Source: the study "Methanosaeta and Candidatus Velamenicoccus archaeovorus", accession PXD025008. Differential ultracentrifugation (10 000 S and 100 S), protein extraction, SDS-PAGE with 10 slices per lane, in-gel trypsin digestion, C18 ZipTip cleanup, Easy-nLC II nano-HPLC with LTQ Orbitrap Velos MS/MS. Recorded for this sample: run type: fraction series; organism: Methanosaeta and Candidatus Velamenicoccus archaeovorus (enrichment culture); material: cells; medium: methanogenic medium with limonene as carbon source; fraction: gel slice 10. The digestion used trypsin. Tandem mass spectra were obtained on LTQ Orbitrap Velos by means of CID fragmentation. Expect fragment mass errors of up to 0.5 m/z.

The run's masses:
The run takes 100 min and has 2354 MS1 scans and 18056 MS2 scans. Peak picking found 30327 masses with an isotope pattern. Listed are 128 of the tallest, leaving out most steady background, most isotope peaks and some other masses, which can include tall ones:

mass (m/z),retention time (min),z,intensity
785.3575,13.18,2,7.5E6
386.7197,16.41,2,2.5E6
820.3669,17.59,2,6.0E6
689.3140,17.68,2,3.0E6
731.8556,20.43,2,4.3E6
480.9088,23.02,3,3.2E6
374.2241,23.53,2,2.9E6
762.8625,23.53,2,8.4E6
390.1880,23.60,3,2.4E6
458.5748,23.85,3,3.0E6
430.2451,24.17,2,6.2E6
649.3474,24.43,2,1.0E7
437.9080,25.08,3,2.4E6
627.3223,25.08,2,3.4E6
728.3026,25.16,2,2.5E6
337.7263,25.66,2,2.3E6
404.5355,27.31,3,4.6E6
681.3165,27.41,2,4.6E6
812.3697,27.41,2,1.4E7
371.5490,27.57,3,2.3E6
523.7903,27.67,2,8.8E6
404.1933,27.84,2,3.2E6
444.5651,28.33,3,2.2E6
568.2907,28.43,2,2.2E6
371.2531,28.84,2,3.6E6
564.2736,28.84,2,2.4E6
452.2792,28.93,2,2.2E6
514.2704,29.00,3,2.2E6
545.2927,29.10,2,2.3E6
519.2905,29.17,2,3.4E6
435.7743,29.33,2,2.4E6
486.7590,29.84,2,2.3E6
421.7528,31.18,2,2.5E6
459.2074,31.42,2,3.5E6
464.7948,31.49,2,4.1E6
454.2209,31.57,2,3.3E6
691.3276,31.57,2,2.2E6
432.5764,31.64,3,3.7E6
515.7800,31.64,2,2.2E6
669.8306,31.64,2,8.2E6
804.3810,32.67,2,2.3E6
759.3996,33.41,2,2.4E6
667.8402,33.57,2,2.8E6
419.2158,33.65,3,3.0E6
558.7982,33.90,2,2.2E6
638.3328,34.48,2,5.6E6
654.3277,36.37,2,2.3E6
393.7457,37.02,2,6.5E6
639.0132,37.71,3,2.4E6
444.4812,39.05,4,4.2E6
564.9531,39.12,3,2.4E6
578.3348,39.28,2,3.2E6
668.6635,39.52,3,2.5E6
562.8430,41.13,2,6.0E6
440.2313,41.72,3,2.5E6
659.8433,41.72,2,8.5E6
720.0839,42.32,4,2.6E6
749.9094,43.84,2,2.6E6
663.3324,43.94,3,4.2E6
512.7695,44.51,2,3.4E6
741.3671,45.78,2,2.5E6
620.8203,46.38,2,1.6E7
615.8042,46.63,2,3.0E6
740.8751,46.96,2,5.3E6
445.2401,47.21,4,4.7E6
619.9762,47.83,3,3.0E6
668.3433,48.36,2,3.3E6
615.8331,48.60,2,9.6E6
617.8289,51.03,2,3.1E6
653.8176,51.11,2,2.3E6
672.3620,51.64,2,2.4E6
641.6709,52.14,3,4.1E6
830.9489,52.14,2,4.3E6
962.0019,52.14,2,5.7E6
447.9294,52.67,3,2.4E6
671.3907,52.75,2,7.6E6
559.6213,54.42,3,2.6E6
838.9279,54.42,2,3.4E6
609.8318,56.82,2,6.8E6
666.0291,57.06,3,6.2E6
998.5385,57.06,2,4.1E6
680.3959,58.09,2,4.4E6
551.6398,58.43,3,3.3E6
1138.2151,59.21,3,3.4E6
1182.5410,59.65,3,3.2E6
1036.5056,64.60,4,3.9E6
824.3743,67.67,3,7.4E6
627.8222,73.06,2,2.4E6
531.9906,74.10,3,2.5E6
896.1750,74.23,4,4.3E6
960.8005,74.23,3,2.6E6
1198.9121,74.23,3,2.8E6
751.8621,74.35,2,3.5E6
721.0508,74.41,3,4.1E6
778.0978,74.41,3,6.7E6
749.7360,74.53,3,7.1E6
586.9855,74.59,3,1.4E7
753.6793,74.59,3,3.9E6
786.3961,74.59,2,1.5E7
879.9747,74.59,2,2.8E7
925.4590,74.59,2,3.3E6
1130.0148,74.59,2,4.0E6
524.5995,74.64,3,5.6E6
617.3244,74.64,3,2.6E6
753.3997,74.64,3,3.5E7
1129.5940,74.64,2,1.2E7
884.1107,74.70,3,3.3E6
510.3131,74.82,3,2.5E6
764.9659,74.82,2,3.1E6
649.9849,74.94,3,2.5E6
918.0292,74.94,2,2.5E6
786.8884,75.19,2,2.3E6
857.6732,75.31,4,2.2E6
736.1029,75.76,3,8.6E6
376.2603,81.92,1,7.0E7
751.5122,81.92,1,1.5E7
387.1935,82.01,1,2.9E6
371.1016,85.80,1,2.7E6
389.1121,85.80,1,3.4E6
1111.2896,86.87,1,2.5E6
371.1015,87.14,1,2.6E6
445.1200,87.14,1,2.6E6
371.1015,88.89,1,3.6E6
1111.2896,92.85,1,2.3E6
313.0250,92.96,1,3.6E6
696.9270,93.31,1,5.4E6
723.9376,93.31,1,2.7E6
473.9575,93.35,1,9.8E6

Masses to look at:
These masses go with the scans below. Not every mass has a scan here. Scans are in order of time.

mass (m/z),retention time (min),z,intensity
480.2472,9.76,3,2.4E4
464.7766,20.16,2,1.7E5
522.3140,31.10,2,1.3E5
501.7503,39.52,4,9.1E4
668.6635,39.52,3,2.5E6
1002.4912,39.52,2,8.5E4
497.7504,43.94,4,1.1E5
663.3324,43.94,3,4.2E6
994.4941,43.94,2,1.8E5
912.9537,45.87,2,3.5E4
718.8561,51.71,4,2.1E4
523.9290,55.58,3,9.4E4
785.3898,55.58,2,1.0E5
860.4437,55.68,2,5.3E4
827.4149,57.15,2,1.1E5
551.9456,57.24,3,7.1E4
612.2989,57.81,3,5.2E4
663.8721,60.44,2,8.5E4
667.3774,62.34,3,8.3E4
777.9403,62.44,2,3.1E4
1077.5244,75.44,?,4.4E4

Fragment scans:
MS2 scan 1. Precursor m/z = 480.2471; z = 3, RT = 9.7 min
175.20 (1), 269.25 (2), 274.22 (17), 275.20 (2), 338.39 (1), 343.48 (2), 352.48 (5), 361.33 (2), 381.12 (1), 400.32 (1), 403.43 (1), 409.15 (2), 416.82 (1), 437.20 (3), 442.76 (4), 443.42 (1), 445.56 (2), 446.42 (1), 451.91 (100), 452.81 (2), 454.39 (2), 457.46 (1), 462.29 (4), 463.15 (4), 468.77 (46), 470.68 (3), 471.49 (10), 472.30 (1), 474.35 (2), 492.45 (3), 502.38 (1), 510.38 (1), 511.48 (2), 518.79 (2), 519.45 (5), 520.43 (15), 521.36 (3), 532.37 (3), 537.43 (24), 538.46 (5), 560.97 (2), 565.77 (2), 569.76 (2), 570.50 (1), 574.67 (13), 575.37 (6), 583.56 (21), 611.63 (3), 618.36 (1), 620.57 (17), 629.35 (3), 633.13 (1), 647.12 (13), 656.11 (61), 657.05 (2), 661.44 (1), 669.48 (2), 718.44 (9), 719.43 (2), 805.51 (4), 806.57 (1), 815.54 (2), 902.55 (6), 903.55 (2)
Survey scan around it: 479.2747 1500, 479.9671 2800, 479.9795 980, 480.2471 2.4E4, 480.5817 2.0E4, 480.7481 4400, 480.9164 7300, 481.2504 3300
Matches:
  KATVHPSGEEEVR: near certain
Labelled peaks:
274.22: y_2
532.37: y_4
718.44: y_6
805.51: y_7
902.55: y_8
451.91: y_8^2+
620.57: y_11^2+
656.11: y_12^2+
537.43: b_5
361.33: b_7^2+
454.39: b_9^2+
583.56: b_11^2+
647.12: y_12-H2O^2+
574.67: b_11-H2O^2+
520.43: y_9^2+ or b_5-NH3
538.46: b_5 13C
719.43: y_6 13C
806.57: y_7 13C
903.55: y_8 13C

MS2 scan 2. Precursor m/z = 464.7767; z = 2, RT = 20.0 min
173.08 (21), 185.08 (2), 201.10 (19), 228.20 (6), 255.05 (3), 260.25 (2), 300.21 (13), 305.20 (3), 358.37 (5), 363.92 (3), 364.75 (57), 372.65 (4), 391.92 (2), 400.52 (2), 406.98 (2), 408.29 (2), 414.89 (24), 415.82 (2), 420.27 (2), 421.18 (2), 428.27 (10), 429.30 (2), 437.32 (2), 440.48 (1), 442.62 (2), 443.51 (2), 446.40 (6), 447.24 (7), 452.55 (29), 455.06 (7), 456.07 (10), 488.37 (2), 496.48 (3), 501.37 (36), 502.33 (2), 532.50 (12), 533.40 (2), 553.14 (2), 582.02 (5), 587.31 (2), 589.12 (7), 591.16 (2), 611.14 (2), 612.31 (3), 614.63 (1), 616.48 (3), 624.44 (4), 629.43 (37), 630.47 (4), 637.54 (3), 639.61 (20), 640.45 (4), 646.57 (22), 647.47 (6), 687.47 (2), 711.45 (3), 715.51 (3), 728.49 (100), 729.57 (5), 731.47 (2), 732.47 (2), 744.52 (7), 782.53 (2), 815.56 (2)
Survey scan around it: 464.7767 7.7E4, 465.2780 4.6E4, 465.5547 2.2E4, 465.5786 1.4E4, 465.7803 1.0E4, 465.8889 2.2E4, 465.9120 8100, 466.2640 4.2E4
Matches:
  SIVQPVSAK: near certain
Labelled peaks:
305.20: y_3
501.37: y_5
629.43: y_6
728.49: y_7
364.75: y_7^2+
201.10: b_2
300.21: b_3
428.27: b_4
624.44: b_6
782.53: b_8
612.31: y_6-NH3
173.08: a_2
456.07: precursor-H2O^2+
429.30: b_4 13C
502.33: y_5 13C
630.47: y_6 13C
729.57: y_7 13C

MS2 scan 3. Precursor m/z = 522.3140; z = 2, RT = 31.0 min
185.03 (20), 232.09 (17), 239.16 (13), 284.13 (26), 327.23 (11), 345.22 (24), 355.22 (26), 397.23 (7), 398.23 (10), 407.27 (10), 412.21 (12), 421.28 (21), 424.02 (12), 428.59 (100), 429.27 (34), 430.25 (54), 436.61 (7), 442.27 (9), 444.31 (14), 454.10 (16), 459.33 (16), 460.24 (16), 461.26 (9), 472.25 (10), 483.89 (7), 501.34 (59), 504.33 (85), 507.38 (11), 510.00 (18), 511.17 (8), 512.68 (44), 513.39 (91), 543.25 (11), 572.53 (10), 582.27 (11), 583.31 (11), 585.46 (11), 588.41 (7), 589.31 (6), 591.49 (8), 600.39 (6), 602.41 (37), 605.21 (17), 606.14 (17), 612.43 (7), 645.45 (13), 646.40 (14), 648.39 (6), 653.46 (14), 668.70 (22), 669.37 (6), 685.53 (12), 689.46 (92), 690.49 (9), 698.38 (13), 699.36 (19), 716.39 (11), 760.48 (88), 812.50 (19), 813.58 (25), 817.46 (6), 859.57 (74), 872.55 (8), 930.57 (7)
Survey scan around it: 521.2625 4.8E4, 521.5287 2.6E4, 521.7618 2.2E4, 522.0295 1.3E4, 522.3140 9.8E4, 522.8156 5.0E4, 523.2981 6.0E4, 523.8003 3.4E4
Matches:
  IAVASTGVIGR: near certain
Labelled peaks:
232.09: y_2
345.22: y_3
444.31: y_4
501.34: y_5
602.41: y_6
689.46: y_7
760.48: y_8
859.57: y_9
430.25: y_9^2+
930.57: y_10
185.03: b_2
284.13: b_3
355.22: b_4
442.27: b_5
543.25: b_6
600.39: b_7
699.36: b_8
812.50: b_9
582.27: b_7-H2O
327.23: a_4 or y_3-H2O
513.39: precursor-H2O^2+
690.49: y_7 13C

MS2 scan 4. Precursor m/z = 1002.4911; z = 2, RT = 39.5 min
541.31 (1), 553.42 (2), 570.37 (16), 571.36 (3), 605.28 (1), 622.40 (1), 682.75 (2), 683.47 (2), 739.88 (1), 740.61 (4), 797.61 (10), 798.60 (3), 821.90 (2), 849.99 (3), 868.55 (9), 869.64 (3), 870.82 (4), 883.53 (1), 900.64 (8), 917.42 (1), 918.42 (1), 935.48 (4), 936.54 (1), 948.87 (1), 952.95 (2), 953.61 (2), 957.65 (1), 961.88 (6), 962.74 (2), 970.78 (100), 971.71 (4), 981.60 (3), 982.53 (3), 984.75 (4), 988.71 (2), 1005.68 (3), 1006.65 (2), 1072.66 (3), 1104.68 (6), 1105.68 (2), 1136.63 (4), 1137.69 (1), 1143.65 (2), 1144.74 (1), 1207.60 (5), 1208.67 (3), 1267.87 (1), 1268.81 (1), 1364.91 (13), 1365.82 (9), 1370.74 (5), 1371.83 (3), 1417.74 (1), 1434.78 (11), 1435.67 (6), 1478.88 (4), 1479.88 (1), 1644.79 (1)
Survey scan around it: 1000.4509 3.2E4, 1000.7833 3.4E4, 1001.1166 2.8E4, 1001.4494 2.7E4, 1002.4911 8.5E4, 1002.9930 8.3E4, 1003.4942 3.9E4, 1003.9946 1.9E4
Matches:
  GM[Oxidation]TGYNPYVHAGGIPLGQR: near certain
Labelled peaks:
570.37: y_5
683.47: y_6
740.61: y_7
797.61: y_8
868.55: y_9
1005.68: y_10
1104.68: y_11
1364.91: y_13
1478.88: y_14
849.99: y_16^2+
1136.63: b_10
1207.60: b_11
1434.78: b_14
988.71: y_10-NH3
622.40: b_6-H2O
981.60: b_9-H2O
900.64: y_17^2+ or b_8
571.36: y_5 13C
798.60: y_8 13C
869.64: y_9 13C
1006.65: y_10 13C
1105.68: y_11 13C
1137.69: b_10 13C
1208.67: b_11 13C
1365.82: y_13 13C
1435.67: b_14 13C
1479.88: y_14 13C

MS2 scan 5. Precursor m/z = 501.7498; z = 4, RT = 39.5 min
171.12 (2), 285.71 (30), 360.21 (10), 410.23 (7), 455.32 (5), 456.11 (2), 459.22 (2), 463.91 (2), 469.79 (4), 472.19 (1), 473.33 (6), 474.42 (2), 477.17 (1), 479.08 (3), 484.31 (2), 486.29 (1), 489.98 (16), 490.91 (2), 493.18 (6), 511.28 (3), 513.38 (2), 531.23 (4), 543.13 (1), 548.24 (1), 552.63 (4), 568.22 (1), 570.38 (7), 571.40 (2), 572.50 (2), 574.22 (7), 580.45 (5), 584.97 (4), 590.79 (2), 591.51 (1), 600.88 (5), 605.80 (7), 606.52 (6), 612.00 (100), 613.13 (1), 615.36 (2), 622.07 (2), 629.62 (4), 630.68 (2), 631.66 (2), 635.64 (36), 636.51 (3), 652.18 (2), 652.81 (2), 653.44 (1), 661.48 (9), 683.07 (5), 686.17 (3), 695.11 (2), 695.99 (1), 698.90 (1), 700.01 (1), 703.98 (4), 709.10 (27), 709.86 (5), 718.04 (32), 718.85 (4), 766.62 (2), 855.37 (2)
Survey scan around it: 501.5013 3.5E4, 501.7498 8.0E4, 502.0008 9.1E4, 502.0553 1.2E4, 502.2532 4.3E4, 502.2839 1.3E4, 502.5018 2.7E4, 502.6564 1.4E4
Matches:
  GM[Oxidation]TGYNPYVHAGGIPLGQR: very likely
Labelled peaks:
360.21: y_3
473.33: y_4
570.38: y_5
285.71: y_5^2+
683.07: y_13^2+
661.48: b_13^2+
718.04: b_14^2+
766.62: b_15^2+
455.32: y_4-H2O
709.10: b_14-H2O^2+
474.42: y_4 13C
571.40: y_5 13C

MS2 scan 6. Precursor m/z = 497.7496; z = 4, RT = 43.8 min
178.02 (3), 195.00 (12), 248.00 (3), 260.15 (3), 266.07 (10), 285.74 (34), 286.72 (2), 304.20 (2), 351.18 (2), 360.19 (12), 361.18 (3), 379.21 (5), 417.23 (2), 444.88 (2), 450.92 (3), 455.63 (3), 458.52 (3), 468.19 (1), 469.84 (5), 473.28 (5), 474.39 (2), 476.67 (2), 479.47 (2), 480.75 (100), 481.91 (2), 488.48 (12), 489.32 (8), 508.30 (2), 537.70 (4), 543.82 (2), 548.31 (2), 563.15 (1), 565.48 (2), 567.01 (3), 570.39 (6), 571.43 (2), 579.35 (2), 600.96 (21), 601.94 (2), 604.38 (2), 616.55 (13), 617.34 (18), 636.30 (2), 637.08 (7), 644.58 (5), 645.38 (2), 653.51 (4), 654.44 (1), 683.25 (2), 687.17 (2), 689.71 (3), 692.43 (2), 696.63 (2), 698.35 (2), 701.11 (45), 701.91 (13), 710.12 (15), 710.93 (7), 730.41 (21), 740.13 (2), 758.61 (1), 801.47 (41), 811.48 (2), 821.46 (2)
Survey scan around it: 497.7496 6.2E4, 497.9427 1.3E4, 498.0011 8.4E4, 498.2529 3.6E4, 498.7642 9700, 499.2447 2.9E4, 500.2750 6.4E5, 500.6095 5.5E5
Against scan 5, the neutral mass is about 16.00 Da lighter. The peaks in common include scan 5's y_3, y_4, y_5 and y_5^2+. Moved by the same mass, divided by the ion's charge: that scan's b_13^2+ to 653.51, b_14^2+ to 710.12.
Matches:
  GMTGYNPYVHAGGIPLGQR: very likely
Labelled peaks:
360.19: y_3
473.28: y_4
570.39: y_5
285.74: y_5^2+
600.96: y_17^3+
653.51: b_13^2+
710.12: b_14^2+
701.11: b_14-H2O^2+
361.18: y_3 13C
474.39: y_4 13C
571.43: y_5 13C

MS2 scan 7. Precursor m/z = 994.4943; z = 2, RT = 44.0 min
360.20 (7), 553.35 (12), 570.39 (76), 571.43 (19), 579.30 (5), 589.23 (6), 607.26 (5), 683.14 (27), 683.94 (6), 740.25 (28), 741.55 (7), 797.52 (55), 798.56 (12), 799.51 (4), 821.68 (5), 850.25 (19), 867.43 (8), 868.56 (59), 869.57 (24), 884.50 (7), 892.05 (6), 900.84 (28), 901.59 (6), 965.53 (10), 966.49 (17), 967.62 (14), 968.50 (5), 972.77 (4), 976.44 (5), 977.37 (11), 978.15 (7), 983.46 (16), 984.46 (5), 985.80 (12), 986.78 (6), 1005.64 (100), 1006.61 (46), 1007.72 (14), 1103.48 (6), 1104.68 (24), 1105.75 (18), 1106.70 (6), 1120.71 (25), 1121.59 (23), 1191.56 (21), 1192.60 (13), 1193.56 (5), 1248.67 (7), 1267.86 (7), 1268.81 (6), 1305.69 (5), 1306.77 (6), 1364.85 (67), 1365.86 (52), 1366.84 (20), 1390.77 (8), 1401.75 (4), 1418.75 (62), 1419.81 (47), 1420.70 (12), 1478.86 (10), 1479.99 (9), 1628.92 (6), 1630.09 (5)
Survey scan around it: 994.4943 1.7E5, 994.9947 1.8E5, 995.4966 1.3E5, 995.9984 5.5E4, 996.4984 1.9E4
Compared with scan 4, this peptide measures about 15.99 Da lighter. Shared peaks include scan 4's y_5, y_8, y_9, y_10, y_11, y_13, y_14 and y_16^2+. Moved by the same mass: scan 4's b_11 to 1191.56, b_14 to 1418.75.
Matches:
  GMTGYNPYVHAGGIPLGQR: near certain
Labelled peaks:
360.20: y_3
570.39: y_5
797.52: y_8
868.56: y_9
1005.64: y_10
1104.68: y_11
1267.86: y_12
1364.85: y_13
683.14: y_13^2+
1478.86: y_14
821.68: y_15^2+
850.25: y_16^2+
900.84: y_17^2+
884.50: b_8
983.46: b_9
1191.56: b_11
1248.67: b_12
1305.69: b_13
1418.75: b_14
1628.92: b_16
607.26: b_6-NH3
867.43: b_8-NH3
965.53: b_9-H2O
966.49: b_9-NH3
1103.48: b_10-NH3
1401.75: b_14-NH3
1390.77: a_14
985.80: precursor-H2O^2+
571.43: y_5 13C
798.56: y_8 13C
869.57: y_9 13C
984.46: b_9 13C
1006.61: y_10 13C
1105.75: y_11 13C
1192.60: b_11 13C
1268.81: y_12 13C
1365.86: y_13 13C
1419.81: b_14 13C
1479.99: y_14 13C
1630.09: b_16 13C

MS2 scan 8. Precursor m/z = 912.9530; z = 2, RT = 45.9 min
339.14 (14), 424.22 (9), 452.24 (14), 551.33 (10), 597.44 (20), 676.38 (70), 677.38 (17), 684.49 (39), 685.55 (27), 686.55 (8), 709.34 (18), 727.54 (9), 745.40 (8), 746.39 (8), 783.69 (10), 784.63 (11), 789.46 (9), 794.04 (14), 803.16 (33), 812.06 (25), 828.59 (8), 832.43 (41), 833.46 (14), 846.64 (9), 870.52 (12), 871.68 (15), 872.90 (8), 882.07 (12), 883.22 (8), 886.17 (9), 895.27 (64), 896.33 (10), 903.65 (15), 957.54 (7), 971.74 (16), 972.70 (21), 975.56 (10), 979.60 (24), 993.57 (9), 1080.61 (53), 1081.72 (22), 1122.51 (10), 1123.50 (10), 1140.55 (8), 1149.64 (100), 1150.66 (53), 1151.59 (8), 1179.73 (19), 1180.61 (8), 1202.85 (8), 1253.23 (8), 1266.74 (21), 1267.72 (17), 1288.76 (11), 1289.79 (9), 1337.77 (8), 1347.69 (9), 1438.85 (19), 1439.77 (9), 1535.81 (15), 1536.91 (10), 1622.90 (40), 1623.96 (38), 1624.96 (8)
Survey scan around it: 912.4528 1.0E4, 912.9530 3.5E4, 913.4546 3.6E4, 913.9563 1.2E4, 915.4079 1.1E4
Matches:
  DTGITASVTFRPTSTSPS: near certain
Labelled peaks:
676.38: y_7
832.43: y_8
979.60: y_9
1080.61: y_10
1179.73: y_11
1266.74: y_12
1337.77: y_13
1438.85: y_14
745.40: b_8
993.57: b_10
1149.64: b_11
1347.69: b_13
1535.81: b_15
1622.90: b_16
812.06: b_16^2+
727.54: b_8-H2O
975.56: b_10-H2O
803.16: b_16-H2O^2+
846.64: b_9 or y_17-H2O^2+
677.38: y_7 13C
833.46: y_8 13C
1081.72: y_10 13C
1150.66: b_11 13C
1180.61: y_11 13C
1267.72: y_12 13C
1439.77: y_14 13C
1536.91: b_15 13C
1623.96: b_16 13C

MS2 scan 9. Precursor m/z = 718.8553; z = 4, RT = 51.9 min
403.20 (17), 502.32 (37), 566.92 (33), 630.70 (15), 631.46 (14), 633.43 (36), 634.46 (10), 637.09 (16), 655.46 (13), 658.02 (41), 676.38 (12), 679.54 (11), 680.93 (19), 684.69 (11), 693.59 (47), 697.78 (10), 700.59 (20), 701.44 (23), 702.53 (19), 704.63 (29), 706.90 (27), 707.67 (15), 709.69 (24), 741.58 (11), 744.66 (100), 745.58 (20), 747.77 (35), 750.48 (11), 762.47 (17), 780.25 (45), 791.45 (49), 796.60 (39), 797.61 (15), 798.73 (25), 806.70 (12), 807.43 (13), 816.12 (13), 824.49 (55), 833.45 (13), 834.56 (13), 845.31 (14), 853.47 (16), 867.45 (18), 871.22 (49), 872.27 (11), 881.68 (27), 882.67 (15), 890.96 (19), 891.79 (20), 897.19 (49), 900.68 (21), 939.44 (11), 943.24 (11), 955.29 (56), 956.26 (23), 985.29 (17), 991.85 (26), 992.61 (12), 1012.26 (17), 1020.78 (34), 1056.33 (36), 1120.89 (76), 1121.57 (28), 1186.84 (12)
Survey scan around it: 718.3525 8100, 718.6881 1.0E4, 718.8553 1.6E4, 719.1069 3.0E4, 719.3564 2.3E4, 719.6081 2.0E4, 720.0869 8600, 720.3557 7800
Matches:
  AIEIKEGGEEEEAGGLKPMAAEMVEVR: near certain
Labelled peaks:
403.20: y_3
502.32: y_4
633.43: y_5
762.47: y_6
833.45: y_7
566.92: y_10^2+
744.66: y_14^2+
780.25: y_15^2+
897.19: y_25^3+
658.02: b_12^2+
693.59: b_13^2+
750.48: b_15^2+
871.22: b_17^2+
985.29: b_19^2+
1020.78: b_20^2+
1056.33: b_21^2+
1120.89: b_22^2+
747.77: b_22^3+
791.45: b_23^3+
824.49: b_24^3+
741.58: b_7 or b_15-H2O^2+
634.46: y_5 13C

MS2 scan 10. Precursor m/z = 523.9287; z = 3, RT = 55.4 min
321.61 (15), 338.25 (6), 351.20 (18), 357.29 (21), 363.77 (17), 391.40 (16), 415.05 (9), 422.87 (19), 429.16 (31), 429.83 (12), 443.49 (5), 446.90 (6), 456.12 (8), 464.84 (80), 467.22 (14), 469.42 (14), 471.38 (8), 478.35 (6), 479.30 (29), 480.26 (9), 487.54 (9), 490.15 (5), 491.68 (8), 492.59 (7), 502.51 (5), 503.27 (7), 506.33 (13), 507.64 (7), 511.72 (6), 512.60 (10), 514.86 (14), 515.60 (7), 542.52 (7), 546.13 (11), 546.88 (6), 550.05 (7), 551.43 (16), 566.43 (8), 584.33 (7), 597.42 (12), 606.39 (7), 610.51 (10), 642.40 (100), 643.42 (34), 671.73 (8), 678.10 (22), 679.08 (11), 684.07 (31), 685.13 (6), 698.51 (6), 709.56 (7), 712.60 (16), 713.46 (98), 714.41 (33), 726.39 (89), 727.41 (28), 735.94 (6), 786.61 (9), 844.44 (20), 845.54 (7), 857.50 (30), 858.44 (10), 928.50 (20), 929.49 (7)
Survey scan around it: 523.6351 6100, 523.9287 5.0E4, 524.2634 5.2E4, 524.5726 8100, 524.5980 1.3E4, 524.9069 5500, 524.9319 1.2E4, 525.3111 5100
Matches:
  LNLQQEMAYQFGK: near certain
Labelled peaks:
351.20: y_3
479.30: y_4
642.40: y_5
713.46: y_6
357.29: y_6^2+
844.44: y_7
422.87: y_7^2+
487.54: y_8^2+
551.43: y_9^2+
671.73: y_11^2+
469.42: b_4
597.42: b_5
726.39: b_6
363.77: b_6^2+
857.50: b_7
429.16: b_7^2+
928.50: b_8
464.84: b_8^2+
610.51: b_10^2+
684.07: b_11^2+
712.60: b_12^2+
480.26: y_4 13C
643.42: y_5 13C
714.41: y_6 13C
727.41: b_6 13C
845.54: y_7 13C
858.44: b_7 13C
929.49: b_8 13C

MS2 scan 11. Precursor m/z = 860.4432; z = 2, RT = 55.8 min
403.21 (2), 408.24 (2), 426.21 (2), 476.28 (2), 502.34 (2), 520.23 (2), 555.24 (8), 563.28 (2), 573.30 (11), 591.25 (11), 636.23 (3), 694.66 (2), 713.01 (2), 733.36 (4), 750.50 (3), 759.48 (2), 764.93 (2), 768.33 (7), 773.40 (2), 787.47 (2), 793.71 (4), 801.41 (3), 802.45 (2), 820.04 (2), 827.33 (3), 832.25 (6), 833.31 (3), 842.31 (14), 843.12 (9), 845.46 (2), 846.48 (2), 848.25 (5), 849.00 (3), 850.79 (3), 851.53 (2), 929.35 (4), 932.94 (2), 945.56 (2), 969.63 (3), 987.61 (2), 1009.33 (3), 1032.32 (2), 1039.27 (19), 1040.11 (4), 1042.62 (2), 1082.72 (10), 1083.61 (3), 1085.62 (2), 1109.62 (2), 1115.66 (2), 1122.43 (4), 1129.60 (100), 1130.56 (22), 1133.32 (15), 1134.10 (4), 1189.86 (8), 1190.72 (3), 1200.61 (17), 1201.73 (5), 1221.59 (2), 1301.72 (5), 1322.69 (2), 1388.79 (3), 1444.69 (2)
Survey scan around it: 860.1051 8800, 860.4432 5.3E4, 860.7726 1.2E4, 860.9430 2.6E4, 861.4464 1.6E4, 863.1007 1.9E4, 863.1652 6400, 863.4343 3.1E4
Matches:
  ALFSTAPSLVQEAEEK: near certain
Labelled peaks:
476.28: y_4
733.36: y_6
945.56: y_8
1129.60: y_10
1200.61: y_11
1301.72: y_12
1388.79: y_13
768.33: y_14^2+
591.25: b_6
987.61: b_10
1115.66: b_11
502.34: b_5-H2O
573.30: b_6-H2O
969.63: b_10-H2O
851.53: precursor-H2O^2+
1130.56: y_10 13C
1201.73: y_11 13C

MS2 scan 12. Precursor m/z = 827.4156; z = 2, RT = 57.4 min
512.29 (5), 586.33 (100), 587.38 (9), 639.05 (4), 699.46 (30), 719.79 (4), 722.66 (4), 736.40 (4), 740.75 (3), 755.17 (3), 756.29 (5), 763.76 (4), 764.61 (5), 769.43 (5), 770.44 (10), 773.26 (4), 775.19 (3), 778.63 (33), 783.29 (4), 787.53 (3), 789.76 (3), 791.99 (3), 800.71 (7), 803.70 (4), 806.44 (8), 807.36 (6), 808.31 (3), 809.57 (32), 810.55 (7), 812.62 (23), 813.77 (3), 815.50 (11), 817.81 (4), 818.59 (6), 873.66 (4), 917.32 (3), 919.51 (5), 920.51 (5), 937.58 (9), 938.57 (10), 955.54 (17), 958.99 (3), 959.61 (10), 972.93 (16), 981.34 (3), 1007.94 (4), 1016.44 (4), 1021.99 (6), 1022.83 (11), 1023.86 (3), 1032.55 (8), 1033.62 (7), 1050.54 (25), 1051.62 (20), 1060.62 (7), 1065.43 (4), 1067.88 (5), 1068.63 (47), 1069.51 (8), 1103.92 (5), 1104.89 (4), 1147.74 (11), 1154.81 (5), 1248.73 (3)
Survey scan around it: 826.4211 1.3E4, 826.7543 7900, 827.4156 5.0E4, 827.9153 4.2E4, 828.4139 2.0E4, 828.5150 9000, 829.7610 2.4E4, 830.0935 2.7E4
Matches:
  SGNFTSTFLLPQDAR: near certain
Labelled peaks:
586.33: y_5
699.46: y_6
812.62: y_7
959.61: y_8
1060.62: y_9
1147.74: y_10
1248.73: y_11
955.54: b_9
1068.63: b_10
937.58: b_9-H2O
938.57: b_9-NH3
1050.54: b_10-H2O
587.38: y_5 13C
813.77: y_7 13C
1069.51: b_10 13C

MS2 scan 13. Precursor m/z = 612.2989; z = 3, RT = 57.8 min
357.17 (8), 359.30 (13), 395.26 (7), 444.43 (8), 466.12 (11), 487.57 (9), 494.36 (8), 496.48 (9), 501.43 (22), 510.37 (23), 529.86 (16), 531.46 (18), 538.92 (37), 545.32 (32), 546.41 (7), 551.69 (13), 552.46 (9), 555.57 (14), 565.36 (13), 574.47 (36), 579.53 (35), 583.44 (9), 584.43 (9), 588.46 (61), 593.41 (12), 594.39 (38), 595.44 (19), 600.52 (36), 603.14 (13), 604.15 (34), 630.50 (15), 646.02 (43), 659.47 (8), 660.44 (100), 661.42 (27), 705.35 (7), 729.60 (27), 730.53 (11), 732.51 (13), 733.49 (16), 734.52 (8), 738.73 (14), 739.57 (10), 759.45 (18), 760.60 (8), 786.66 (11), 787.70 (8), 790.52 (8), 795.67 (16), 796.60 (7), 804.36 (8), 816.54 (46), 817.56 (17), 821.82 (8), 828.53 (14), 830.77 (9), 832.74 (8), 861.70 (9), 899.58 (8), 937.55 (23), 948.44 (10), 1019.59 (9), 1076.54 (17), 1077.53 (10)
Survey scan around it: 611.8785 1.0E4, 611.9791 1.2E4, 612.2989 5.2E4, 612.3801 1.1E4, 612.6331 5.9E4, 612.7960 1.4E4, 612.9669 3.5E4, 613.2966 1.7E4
Matches:
  LGFDHYAGSAGVDWIAR: near certain
Labelled peaks:
359.30: y_3
545.32: y_4
660.44: y_5
759.45: y_6
816.54: y_7
444.43: y_8^2+
861.70: y_16^2+
733.49: b_6
804.36: b_7
948.44: b_9
1019.59: b_10
510.37: b_10^2+
1076.54: b_11
538.92: b_11^2+
588.46: b_12^2+
646.02: b_13^2+
795.67: b_15^2+
501.43: b_10-H2O^2+
529.86: b_11-H2O^2+
579.53: b_12-H2O^2+
705.35: a_6
546.41: y_4 13C
661.42: y_5 13C
734.52: b_6 13C
760.60: y_6 13C
817.56: y_7 13C
1077.53: b_11 13C

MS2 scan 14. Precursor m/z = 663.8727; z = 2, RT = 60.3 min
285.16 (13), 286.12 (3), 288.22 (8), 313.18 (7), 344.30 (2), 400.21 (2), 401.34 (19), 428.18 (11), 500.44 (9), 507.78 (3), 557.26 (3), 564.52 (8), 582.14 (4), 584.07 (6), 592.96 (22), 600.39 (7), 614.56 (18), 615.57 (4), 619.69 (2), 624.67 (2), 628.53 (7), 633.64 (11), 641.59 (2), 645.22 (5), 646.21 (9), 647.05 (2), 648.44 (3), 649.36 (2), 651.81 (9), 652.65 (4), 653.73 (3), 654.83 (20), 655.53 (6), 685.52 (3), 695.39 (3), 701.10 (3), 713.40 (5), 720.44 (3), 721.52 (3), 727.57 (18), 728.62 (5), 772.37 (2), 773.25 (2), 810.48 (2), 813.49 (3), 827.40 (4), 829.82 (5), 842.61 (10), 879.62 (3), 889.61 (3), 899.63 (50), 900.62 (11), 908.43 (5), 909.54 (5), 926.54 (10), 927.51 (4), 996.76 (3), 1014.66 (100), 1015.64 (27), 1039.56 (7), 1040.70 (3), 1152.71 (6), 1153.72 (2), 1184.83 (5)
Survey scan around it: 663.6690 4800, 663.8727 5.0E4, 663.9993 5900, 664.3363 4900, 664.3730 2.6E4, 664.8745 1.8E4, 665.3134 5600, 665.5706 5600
Matches:
  AAGIDGDLNVLLR: near certain
Labelled peaks:
288.22: y_2
401.34: y_3
500.44: y_4
614.56: y_5
727.57: y_6
842.61: y_7
899.63: y_8
1014.66: y_9
1184.83: y_11
592.96: y_11^2+
628.53: y_12^2+
313.18: b_4
428.18: b_5
600.39: b_7
713.40: b_8
827.40: b_9
926.54: b_10
1039.56: b_11
1152.71: b_12
695.39: b_8-H2O
810.48: b_9-NH3
908.43: b_10-H2O
909.54: b_10-NH3
285.16: a_4
400.21: a_5
654.83: precursor-H2O^2+
615.57: y_5 13C
728.62: y_6 13C
900.62: y_8 13C
927.51: b_10 13C
1015.64: y_9 13C
1040.70: b_11 13C
1153.72: b_12 13C

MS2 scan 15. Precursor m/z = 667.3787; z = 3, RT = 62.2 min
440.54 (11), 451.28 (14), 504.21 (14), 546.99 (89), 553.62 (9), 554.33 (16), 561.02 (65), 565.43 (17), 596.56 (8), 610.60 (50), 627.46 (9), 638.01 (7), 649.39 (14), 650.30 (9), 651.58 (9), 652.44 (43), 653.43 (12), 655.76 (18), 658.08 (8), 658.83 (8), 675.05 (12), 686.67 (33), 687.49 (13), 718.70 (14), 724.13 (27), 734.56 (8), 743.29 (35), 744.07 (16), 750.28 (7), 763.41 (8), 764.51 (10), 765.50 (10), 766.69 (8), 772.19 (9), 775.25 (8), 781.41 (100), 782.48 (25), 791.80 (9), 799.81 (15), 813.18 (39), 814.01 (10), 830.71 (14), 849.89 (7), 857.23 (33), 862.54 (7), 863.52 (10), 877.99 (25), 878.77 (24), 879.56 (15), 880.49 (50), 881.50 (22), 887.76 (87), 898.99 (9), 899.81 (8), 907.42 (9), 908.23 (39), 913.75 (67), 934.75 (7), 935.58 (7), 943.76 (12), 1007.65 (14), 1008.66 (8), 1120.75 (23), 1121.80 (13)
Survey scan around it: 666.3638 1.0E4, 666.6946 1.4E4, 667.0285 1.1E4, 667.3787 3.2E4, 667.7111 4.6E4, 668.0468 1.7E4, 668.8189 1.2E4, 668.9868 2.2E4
Matches:
  ILNVNPIDKIVESNYIR: near certain
Labelled peaks:
451.28: y_3
565.43: y_4
652.44: y_5
781.41: y_6
880.49: y_7
724.13: y_12^2+
830.71: y_14^2+
887.76: y_15^2+
651.58: b_6
764.51: b_7
1007.65: b_9
1120.75: b_10
561.02: b_10^2+
610.60: b_11^2+
675.05: b_12^2+
718.70: b_13^2+
857.23: b_15^2+
913.75: b_16^2+
763.41: y_6-H2O
863.52: y_7-NH3
554.33: b_5 or y_14^3+
653.43: y_5 13C
782.48: y_6 13C
881.50: y_7 13C
1008.66: b_9 13C
1121.80: b_10 13C

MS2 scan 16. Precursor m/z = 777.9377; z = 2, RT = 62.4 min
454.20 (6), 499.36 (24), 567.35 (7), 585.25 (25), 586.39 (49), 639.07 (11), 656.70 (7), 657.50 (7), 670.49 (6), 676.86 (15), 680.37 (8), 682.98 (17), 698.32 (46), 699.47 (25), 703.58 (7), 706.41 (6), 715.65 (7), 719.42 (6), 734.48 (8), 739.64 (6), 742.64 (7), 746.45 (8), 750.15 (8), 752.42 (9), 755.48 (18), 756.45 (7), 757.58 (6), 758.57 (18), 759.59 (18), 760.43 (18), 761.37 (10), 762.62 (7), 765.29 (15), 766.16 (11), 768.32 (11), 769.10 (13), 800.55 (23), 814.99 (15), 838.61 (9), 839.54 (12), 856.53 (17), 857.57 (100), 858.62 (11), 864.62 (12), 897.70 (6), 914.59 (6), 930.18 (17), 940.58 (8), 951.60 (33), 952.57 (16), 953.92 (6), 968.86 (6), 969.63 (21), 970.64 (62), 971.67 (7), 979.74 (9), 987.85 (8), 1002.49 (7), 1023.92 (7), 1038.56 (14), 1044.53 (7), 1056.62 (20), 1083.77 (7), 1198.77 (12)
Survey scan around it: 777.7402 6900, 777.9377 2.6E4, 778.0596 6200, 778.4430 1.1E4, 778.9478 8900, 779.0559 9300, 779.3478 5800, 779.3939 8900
Matches:
  AGEVDIIGTISPALAK: near certain
Labelled peaks:
499.36: y_5
586.39: y_6
699.47: y_7
800.55: y_8
857.57: y_9
970.64: y_10
1083.77: y_11
1198.77: y_12
742.64: y_15^2+
585.25: b_6
698.32: b_7
755.48: b_8
856.53: b_9
969.63: b_10
1056.62: b_11
839.54: y_9-H2O
454.20: b_5-H2O
567.35: b_6-H2O
680.37: b_7-H2O
951.60: b_10-H2O
1038.56: b_11-H2O
670.49: a_7
769.10: precursor-H2O^2+
756.45: b_8 13C
858.62: y_9 13C
952.57: b_10-H2O 13C
971.67: y_10 13C

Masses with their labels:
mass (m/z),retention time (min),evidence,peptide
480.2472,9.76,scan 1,KATVHPSGEEEVR
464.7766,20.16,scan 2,SIVQPVSAK
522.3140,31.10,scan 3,IAVASTGVIGR
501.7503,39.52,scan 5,GM[Oxidation]TGYNPYVHAGGIPLGQR
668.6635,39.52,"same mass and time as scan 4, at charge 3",GM[Oxidation]TGYNPYVHAGGIPLGQR
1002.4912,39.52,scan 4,GM[Oxidation]TGYNPYVHAGGIPLGQR
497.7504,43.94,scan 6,GMTGYNPYVHAGGIPLGQR
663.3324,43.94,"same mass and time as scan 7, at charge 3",GMTGYNPYVHAGGIPLGQR
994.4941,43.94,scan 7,GMTGYNPYVHAGGIPLGQR
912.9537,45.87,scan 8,DTGITASVTFRPTSTSPS
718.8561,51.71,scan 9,AIEIKEGGEEEEAGGLKPMAAEMVEVR
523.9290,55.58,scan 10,LNLQQEMAYQFGK
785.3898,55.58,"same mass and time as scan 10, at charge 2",LNLQQEMAYQFGK
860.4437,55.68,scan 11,ALFSTAPSLVQEAEEK
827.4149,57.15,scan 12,SGNFTSTFLLPQDAR
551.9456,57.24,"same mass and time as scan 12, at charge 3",SGNFTSTFLLPQDAR
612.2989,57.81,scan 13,LGFDHYAGSAGVDWIAR
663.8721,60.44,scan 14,AAGIDGDLNVLLR
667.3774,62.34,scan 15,ILNVNPIDKIVESNYIR
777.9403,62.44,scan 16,AGEVDIIGTISPALAK
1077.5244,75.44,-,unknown